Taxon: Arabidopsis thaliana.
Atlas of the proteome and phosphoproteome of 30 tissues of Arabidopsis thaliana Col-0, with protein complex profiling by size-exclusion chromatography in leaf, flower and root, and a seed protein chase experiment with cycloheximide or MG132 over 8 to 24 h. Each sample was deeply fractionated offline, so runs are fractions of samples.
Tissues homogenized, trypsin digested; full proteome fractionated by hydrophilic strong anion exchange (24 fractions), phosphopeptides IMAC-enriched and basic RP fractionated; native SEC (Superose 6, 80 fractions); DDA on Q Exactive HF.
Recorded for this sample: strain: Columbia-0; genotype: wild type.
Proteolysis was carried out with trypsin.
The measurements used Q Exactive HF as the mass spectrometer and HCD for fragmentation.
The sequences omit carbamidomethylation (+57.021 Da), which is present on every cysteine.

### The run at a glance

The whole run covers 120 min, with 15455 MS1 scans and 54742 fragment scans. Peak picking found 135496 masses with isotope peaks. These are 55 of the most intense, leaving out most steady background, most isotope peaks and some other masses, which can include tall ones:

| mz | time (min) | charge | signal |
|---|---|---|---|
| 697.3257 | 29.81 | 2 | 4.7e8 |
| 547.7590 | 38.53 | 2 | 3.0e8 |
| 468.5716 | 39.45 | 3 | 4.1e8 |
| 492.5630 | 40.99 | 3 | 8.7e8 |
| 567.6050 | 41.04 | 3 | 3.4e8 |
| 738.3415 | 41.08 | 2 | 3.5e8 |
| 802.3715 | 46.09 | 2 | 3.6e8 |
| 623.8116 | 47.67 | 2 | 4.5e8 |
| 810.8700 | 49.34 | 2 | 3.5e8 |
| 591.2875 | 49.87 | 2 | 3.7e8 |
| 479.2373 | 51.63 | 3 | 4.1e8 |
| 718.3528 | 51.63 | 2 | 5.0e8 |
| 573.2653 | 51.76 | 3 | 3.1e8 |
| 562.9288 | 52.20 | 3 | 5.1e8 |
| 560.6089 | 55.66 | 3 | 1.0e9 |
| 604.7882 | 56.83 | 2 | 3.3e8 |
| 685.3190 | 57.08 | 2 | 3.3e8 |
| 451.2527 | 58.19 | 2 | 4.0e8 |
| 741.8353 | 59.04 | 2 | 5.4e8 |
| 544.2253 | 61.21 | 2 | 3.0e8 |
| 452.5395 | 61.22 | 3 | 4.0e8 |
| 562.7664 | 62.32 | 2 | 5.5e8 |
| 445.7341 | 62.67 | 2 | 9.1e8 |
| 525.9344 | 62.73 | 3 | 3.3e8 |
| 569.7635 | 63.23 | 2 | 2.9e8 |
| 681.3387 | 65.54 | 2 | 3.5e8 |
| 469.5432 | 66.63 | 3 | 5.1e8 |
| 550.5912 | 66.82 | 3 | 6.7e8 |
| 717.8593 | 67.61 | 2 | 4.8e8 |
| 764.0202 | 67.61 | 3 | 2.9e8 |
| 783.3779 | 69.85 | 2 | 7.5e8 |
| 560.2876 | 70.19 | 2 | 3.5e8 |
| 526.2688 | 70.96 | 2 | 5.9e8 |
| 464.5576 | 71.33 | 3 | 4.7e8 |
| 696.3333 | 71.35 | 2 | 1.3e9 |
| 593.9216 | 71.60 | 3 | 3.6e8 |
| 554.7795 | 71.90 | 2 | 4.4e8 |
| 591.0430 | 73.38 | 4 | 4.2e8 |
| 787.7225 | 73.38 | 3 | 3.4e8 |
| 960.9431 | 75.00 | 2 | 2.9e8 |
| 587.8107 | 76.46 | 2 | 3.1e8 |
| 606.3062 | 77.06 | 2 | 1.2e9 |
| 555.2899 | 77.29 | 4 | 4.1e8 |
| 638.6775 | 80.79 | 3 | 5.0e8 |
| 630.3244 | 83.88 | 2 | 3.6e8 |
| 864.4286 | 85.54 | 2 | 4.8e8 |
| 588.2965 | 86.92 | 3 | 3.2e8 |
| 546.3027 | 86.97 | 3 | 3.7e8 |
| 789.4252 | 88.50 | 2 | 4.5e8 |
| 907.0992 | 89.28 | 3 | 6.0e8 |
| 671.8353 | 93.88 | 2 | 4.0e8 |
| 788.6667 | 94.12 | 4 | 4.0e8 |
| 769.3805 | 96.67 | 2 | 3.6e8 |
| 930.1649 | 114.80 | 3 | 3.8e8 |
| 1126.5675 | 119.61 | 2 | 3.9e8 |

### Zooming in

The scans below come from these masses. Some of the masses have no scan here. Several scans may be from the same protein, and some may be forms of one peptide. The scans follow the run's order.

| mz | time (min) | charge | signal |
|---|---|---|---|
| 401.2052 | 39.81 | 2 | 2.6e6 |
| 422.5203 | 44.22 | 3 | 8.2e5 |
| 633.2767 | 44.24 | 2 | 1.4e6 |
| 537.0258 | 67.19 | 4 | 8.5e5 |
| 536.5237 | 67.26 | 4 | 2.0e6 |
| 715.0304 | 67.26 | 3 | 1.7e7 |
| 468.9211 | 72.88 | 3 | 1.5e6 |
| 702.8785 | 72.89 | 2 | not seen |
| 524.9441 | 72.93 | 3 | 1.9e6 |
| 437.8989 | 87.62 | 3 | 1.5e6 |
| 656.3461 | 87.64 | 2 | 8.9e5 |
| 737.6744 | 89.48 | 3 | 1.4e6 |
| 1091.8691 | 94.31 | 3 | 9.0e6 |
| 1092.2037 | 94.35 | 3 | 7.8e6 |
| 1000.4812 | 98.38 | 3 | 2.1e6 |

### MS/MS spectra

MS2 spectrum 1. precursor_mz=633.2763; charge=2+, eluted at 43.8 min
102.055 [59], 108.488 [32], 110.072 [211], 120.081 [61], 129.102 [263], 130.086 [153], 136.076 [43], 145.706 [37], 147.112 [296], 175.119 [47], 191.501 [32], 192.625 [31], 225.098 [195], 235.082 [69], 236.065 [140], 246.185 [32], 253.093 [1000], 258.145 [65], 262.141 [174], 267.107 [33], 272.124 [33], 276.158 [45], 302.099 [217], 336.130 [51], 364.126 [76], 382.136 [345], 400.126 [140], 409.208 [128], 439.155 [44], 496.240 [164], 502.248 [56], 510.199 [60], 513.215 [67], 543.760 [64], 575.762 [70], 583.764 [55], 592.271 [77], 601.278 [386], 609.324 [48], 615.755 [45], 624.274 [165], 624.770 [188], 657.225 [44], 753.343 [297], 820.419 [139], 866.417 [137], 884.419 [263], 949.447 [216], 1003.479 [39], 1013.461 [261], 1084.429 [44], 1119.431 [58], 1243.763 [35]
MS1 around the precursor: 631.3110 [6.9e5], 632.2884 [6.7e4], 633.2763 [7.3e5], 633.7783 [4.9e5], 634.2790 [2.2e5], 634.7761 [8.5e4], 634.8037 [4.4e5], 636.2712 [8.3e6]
What each peak is: 147.112 y1, 262.141 y2, 409.208 y3, 496.240 y4, 609.324 y5, 884.419 y8, 1013.461 y9, 575.762 y10^2+, 253.093 b2, 382.136 b3, 439.155 b4, 510.199 b5, 657.225 b6, 1119.431 b10, 129.102 y1-H2O, 130.086 y1-NH3, 820.419 y8-CH4SO, 543.760 y10-CH4SO^2+, 235.082 b2-H2O, 364.126 b3-H2O, 225.098 a2, 601.278 parent-CH4SO^2+, 624.274 parent-H2O^2+, 624.770 parent-NH3^2+, 267.107 int. HE, 102.055 immonium E, 110.072 immonium H, 120.081 immonium F
Proposed peptide: DHEGAM[+15.9949]LSFDK - near certain

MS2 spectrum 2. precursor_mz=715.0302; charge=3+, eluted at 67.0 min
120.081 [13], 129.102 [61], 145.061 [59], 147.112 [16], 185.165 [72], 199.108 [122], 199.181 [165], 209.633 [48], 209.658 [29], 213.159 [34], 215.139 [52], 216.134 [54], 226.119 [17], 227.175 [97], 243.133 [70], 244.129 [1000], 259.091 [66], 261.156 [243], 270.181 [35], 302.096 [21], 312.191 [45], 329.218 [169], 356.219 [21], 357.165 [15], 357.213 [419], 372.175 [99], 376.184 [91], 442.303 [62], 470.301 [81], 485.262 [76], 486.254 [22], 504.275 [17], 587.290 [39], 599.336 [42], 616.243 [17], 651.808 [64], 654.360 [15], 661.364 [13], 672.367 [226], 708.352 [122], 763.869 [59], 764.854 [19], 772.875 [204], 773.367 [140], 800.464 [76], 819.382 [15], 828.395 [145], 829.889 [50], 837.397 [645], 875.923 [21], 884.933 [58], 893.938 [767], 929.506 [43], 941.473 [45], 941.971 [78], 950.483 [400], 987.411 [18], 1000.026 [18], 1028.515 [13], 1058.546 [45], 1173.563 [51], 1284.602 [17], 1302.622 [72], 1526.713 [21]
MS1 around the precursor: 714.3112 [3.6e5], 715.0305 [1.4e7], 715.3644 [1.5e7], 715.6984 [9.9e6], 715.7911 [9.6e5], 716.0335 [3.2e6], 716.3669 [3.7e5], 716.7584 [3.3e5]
What each peak is: 147.112 y1, 261.156 y2, 376.184 y3, 504.275 y4, 672.367 y6, 800.464 y7, 929.506 y8, 1058.546 y9, 1173.563 y10, 587.290 y10^2+, 1302.622 y11, 651.808 y11^2+, 708.352 y12^2+, 772.875 y13^2+, 837.397 y14^2+, 893.938 y15^2+, 950.483 y16^2+, 1000.026 y17^2+, 1028.515 y18^2+, 145.061 b2, 244.129 b3, 357.213 b4, 470.301 b5, 599.336 b6, 941.971 b17^2+, 129.102 y1-H2O, 654.360 y6-H2O, 1284.602 y11-H2O, 1526.713 y13-H2O, 763.869 y13-H2O^2+, 828.395 y14-H2O^2+, 884.933 y15-H2O^2+, 941.473 y16-H2O^2+, 226.119 b3-H2O, 216.134 a3, 329.218 a4, 442.303 a5, 185.165 int. VI-CO, 199.181 int. II-CO, 213.159 int. VI, 215.139 int. IE-CO, 227.175 int. II, 243.133 int. IE, 259.091 int. EE, 270.181 int. GVI, 356.219 int. IIE, 372.175 int. IEE, 485.262 int. IIEE
Proposed peptide: SGVIIEEIEDEEKPAKDNK - near certain

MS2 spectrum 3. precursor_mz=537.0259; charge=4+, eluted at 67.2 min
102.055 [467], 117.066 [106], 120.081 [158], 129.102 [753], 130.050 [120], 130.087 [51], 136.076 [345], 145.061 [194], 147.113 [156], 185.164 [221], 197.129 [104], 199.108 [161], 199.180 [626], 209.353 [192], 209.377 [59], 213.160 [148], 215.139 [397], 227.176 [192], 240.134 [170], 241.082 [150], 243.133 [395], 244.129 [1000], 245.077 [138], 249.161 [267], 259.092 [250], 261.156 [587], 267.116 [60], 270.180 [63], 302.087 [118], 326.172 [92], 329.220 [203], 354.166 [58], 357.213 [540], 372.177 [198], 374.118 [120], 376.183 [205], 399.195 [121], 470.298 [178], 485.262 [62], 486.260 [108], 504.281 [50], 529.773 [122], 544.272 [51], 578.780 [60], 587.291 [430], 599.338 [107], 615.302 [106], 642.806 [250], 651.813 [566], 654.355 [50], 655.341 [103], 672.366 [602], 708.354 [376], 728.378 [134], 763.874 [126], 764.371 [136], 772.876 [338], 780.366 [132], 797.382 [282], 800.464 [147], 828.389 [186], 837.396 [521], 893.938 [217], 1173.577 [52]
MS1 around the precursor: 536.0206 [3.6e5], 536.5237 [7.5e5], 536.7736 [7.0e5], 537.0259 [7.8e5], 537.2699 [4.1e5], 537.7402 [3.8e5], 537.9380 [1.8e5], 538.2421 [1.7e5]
What each peak is: 147.113 y1, 261.156 y2, 376.183 y3, 504.281 y4, 672.366 y6, 800.464 y7, 529.773 y9^2+, 1173.577 y10, 587.291 y10^2+, 651.813 y11^2+, 708.354 y12^2+, 772.876 y13^2+, 837.396 y14^2+, 893.938 y15^2+, 145.061 b2, 244.129 b3, 357.213 b4, 470.298 b5, 599.338 b6, 728.378 b7, 129.102 y1-H2O, 130.087 y1-NH3, 654.355 y6-H2O, 655.341 y6-NH3, 578.780 y10-NH3^2+, 642.806 y11-H2O^2+, 763.874 y13-H2O^2+, 828.389 y14-H2O^2+, 117.066 a2, 329.220 a4, 185.164 int. VI-CO, 199.180 int. II-CO, 213.160 int. VI, 215.139 int. IE-CO, 227.176 int. II, 241.082 int. EE-H2O, 243.133 int. IE, 245.077 int. ED, 259.092 int. EE, 270.180 int. GVI, 354.166 int. IEE-H2O, 372.177 int. IEE, 374.118 int. EDE, 485.262 int. IIEE, 102.055 immonium E, 764.371 y13-H2O^2+ isotope
Proposed peptide: SGVIIEEIEDEEKPAKDNK at M+2 - near certain

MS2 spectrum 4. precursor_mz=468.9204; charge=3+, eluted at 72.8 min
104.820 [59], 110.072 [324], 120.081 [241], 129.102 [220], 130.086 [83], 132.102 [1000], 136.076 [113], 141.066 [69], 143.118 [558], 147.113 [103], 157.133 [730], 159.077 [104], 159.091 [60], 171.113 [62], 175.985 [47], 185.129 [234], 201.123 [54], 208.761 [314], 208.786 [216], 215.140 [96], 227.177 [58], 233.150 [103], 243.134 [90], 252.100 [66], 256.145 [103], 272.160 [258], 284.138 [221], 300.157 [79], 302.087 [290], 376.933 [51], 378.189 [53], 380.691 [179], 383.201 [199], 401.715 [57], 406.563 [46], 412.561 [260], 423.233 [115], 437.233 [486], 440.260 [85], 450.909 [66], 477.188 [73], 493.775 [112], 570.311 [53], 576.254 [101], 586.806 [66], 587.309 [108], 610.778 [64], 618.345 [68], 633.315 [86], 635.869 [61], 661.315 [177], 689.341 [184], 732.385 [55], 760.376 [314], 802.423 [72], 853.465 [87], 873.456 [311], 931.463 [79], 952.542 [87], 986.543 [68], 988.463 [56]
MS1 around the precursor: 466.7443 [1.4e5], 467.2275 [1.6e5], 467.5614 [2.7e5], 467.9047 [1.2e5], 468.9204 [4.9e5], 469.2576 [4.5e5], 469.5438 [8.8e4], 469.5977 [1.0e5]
What each peak is: 132.102 y1, 233.150 y2, 185.129 b2, 272.160 b3, 760.376 b7, 380.691 b7^2+, 873.456 b8, 437.233 b8^2+, 986.543 b9, 493.775 b9^2+, 586.806 b11^2+, 215.140 y2-H2O, 157.133 a2, 141.066 int. GT-H2O, 159.077 int. GT, 201.123 int. LS, 227.177 int. LL, 243.134 int. LE, 300.157 int. LEG, 477.188 int. SDHH, 110.072 immonium H
Proposed peptide: ALSDHHVLLEGTL - toss-up / ALSDHHVILEGTL - long shot

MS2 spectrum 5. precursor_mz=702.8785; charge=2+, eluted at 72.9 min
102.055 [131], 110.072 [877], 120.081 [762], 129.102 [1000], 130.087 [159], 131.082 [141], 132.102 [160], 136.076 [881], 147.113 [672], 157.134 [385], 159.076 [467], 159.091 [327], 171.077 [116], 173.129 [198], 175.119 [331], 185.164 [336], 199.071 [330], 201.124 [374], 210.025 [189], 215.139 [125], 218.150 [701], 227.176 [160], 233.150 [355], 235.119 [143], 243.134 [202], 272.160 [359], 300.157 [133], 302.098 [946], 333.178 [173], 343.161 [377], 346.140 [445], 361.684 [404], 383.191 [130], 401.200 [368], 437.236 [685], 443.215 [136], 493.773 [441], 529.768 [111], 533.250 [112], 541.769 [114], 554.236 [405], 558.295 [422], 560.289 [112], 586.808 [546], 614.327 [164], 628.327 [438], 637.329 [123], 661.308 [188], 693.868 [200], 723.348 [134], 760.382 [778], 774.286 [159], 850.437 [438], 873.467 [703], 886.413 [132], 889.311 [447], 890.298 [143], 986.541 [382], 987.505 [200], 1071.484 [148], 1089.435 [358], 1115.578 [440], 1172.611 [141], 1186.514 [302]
What each peak is: 132.102 y1, 233.150 y2, 272.160 b3, 661.308 b6, 760.382 b7, 873.467 b8, 437.236 b8^2+, 986.541 b9, 493.773 b9^2+, 1115.578 b10, 558.295 b10^2+, 1172.611 b11, 586.808 b11^2+, 637.329 b12^2+, 215.139 y2-H2O, 401.200 y4-H2O, 628.327 b12-H2O^2+, 157.134 a2, 693.868 parent-H2O^2+, 300.157 int. LEG, 102.055 immonium E, 110.072 immonium H
Proposed peptide: ALSDHHVLLEGTL - toss-up / ALSDHHVILEGTL - long shot

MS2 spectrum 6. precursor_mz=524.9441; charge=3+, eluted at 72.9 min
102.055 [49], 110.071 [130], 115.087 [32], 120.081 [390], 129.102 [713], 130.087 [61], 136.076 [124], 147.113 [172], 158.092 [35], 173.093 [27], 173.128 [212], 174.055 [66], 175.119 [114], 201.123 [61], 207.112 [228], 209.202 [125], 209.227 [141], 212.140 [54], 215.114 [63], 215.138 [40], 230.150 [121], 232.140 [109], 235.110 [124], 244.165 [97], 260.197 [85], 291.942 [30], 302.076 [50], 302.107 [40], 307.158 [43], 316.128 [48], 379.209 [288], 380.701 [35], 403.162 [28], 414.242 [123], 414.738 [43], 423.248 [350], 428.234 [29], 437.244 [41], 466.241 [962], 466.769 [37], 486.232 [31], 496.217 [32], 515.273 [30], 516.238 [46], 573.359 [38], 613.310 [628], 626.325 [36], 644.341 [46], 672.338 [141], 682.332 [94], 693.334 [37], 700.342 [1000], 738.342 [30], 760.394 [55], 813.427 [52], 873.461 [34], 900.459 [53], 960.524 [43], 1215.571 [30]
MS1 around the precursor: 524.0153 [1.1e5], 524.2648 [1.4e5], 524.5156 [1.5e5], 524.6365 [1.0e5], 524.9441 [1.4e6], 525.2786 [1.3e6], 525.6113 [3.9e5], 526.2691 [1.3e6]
What each peak is: 175.119 y1, 232.140 y2, 379.209 y3, 466.241 y4, 613.310 y5, 307.158 y5^2+, 700.342 y6, 813.427 y7, 900.459 y8, 1215.571 y10, 672.338 y11^2+, 230.150 b2, 760.394 b6, 380.701 b6^2+, 437.244 b7^2+, 960.524 b8, 158.092 y1-NH3, 215.114 y2-NH3, 682.332 y6-H2O, 212.140 b2-H2O, 428.234 b7-H2O^2+, 173.128 int. SL-CO, 201.123 int. SL, 316.128 int. PW[+31.9898], 403.162 int. PW[+31.9898]S, 120.081 immonium F
Proposed peptide: TKKPW[+31.9898]SLSFSFGR - very likely

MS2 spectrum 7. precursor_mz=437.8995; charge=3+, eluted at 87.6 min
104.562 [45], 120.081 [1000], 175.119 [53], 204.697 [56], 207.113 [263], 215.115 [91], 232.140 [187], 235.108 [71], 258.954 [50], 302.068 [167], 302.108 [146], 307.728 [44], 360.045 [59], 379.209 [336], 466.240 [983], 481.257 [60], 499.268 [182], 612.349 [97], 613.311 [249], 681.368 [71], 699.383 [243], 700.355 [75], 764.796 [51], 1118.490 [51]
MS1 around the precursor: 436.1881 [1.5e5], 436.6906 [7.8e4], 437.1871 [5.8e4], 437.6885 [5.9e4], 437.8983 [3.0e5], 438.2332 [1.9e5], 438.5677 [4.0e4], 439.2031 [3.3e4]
Compared with scan 6, this peptide measures about 261.13 Da lighter. Recurring here: scan 6's y1, y2, y3, y4 and y5. Shifted by that mass: that scan's b6 to 499.268 (b4 here), b8 to 699.383 (b6 here).
What each peak is: 175.119 y1, 232.140 y2, 379.209 y3, 466.240 y4, 613.311 y5, 499.268 b4, 612.349 b5, 699.383 b6, 215.115 y2-NH3, 481.257 b4-H2O, 681.368 b6-H2O, 207.113 int. SF-CO, 235.108 int. SF, 120.081 immonium F
Proposed peptide: KPWSLSFSFGR - near certain

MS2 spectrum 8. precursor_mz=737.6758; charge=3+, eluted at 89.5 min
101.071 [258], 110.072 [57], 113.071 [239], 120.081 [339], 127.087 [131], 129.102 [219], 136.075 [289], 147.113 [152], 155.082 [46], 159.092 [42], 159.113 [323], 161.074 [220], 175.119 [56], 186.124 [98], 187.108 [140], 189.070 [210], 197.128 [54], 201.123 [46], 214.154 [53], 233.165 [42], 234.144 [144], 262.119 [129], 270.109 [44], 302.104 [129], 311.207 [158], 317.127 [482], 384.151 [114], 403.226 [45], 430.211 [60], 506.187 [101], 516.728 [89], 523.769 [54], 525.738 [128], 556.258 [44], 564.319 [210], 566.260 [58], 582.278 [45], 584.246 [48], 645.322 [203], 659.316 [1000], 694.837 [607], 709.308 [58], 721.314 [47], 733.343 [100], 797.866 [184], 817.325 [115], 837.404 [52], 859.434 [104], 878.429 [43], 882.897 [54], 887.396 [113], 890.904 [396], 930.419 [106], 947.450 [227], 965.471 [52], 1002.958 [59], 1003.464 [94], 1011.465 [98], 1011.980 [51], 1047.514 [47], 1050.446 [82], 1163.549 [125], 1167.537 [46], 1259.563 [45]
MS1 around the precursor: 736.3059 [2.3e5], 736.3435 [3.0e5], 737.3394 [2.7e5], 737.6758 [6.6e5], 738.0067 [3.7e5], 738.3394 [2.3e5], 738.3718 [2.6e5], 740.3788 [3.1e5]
What each peak is: 147.113 y1, 234.144 y2, 733.343 y12^2+, 797.866 y13^2+, 890.904 y14^2+, 947.450 y15^2+, 1011.465 y16^2+, 189.070 b2, 317.127 b3, 430.211 b4, 129.102 y1-H2O, 1002.958 y16-NH3^2+, 161.074 a2, 101.071 immonium Q, 159.092 immonium W, 1003.464 y16-NH3^2+ isotope
Proposed peptide: GMQIWEEMEECRLNGISK at M+1 - very likely

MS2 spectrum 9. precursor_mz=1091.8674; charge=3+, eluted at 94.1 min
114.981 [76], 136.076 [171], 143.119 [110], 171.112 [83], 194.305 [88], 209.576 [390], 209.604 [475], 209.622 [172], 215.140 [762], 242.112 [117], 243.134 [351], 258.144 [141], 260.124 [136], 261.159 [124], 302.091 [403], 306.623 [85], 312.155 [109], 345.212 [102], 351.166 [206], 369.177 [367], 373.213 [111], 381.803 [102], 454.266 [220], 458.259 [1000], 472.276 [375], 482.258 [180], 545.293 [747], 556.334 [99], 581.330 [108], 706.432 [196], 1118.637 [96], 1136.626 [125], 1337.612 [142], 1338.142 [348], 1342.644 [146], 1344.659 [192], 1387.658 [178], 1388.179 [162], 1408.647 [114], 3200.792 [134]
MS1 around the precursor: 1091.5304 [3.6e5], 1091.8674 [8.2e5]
What each peak is: 458.259 y4, 545.293 y5, 1408.647 y12, 1337.612 y23^2+, 243.134 b2, 312.155 b3-H2O, 369.177 b4-H2O, 482.258 b5-H2O, 581.330 b6-H2O, 215.140 a2, 143.119 int. GL-CO, 171.112 int. GL, 258.144 int. LSG, 261.159 int. FI, 136.076 immonium Y
Proposed peptide: ELSGLVDNVNIHAPEIYSNCQNFISPVDK at M+1 - toss-up / ELSGLVDNVN[+0.9840]IHAPEIYSNCQNFISPVDK - long shot / ELSGLVDN[+0.9840]VNIHAPEIYSNCQNFISPVDK - long shot

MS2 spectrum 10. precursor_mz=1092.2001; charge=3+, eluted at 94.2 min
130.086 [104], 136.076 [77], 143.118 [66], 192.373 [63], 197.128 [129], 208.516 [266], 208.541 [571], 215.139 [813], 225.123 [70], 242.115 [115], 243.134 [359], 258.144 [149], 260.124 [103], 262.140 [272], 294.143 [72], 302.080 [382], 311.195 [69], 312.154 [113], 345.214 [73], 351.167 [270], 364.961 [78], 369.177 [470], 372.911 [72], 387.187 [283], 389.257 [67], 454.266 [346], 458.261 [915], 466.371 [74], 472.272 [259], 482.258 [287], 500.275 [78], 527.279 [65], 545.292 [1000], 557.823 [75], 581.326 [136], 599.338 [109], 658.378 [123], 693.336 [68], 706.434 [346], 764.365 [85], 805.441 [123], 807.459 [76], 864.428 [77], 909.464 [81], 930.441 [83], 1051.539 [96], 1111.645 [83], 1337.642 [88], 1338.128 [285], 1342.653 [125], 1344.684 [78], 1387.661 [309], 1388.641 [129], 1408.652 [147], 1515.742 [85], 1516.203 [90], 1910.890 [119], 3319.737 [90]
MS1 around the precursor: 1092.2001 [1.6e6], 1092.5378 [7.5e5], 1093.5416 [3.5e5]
What each peak is: 262.140 y2, 458.261 y4, 545.292 y5, 658.378 y6, 805.441 y7, 1408.652 y12, 1910.890 y16, 1338.128 y23^2+, 1387.661 y24^2+, 243.134 b2, 387.187 b4, 500.275 b5, 599.338 b6, 130.086 y1-NH3, 527.279 y5-H2O, 225.123 b2-H2O, 312.154 b3-H2O, 369.177 b4-H2O, 482.258 b5-H2O, 581.326 b6-H2O, 909.464 b9-H2O, 215.139 a2, 197.128 int. PV, 258.144 int. LSG, 136.076 immonium Y
Proposed peptide: ELSGLVDNVN[+0.9840]IHAPEIYSNCQNFISPVDK at M+1 - likely / ELSGLVDN[+0.9840]VNIHAPEIYSNCQNFISPVDK at M+1 - long shot / ELSGLVDNVNIHAPEIYSNCQNFISPVDK at M+2 - long shot

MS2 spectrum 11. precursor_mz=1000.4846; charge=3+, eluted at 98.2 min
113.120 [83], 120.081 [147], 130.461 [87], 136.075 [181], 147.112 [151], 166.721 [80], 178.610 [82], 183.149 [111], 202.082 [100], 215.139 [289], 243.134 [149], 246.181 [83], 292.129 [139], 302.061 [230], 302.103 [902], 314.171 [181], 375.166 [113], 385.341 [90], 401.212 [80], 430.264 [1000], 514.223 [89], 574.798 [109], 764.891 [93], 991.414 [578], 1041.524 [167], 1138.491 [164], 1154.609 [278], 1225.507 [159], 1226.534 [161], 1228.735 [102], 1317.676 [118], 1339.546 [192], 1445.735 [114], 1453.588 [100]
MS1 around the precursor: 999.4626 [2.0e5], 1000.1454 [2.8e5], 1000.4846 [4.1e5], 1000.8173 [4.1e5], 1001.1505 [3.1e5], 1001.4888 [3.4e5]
What each peak is: 147.112 y1, 246.181 y2, 430.264 y4, 991.414 y9, 1138.491 y10, 1225.507 y11, 1339.546 y12, 243.134 b2, 314.171 b3, 1041.524 b10, 1154.609 b11, 1317.676 b12, 1445.735 b13, 764.891 b14-H2O^2+, 215.139 a2, 202.082 int. NS, 292.129 int. YQ, 120.081 immonium F, 136.075 immonium Y
Proposed peptide: EIAVVTHSGFLYQTLNSFGNDCDPSVK at M+1 - near certain

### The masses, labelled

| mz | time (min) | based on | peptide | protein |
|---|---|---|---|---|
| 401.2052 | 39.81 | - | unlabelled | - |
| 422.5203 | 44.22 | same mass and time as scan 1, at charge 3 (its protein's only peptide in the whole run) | DHEGAM[+15.9949]LSFDK | PHOX4 (rests on one peptide) |
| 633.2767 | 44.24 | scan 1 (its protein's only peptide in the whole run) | DHEGAM[+15.9949]LSFDK | PHOX4 (rests on one peptide) |
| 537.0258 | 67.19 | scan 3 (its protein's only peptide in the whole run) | SGVIIEEIEDEEKPAKDNK at M+2 | FKBP53 (rests on one peptide) |
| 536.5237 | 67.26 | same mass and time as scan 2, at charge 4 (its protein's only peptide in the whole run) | SGVIIEEIEDEEKPAKDNK | FKBP53 (rests on one peptide) |
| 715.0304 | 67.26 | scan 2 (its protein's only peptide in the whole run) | SGVIIEEIEDEEKPAKDNK | FKBP53 (rests on one peptide) |
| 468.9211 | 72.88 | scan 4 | ALSDHHVLLEGTL (I or L uncertain) | FBA8 (or a close relative) |
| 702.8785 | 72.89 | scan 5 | ALSDHHVLLEGTL (I or L uncertain) | FBA8 (or a close relative) |
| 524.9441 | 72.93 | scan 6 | TKKPW[+31.9898]SLSFSFGR | FBA8 (or a close relative) |
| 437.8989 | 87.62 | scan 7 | KPWSLSFSFGR | FBA8 (or a close relative) |
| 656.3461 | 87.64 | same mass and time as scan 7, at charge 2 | KPWSLSFSFGR | FBA8 (or a close relative) |
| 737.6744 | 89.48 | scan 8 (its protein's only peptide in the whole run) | GMQIWEEMEECRLNGISK at M+1 | PHOX4 (rests on one peptide) |
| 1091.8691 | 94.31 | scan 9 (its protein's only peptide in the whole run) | ELSGLVDNVNIHAPEIYSNCQNFISPVDK at M+1 (only a guess) | T6H20.50, if the peptide is right (rests on one peptide) |
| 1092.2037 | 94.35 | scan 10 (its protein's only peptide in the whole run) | ELSGLVDNVN[+0.9840]IHAPEIYSNCQNFISPVDK at M+1 (uncertain) | T6H20.50 (rests on one peptide) |
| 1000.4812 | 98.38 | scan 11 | EIAVVTHSGFLYQTLNSFGNDCDPSVK at M+1 | At1g58280 |

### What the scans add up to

- Scans 1 and 8: 2 peptides of Protein PHOX4 (PHOX4, F4JTI1). These scans cover residues 66-76 and 616-633 of its 782 residues.
- Scans 4, 5, 6 and 7: 3 peptides of Fructose-bisphosphate aldolase 8, cytosolic (FBA8, Q9LF98). These scans cover residues 211-223 and 286-298 of its 358 residues. Each could also come from a close relative.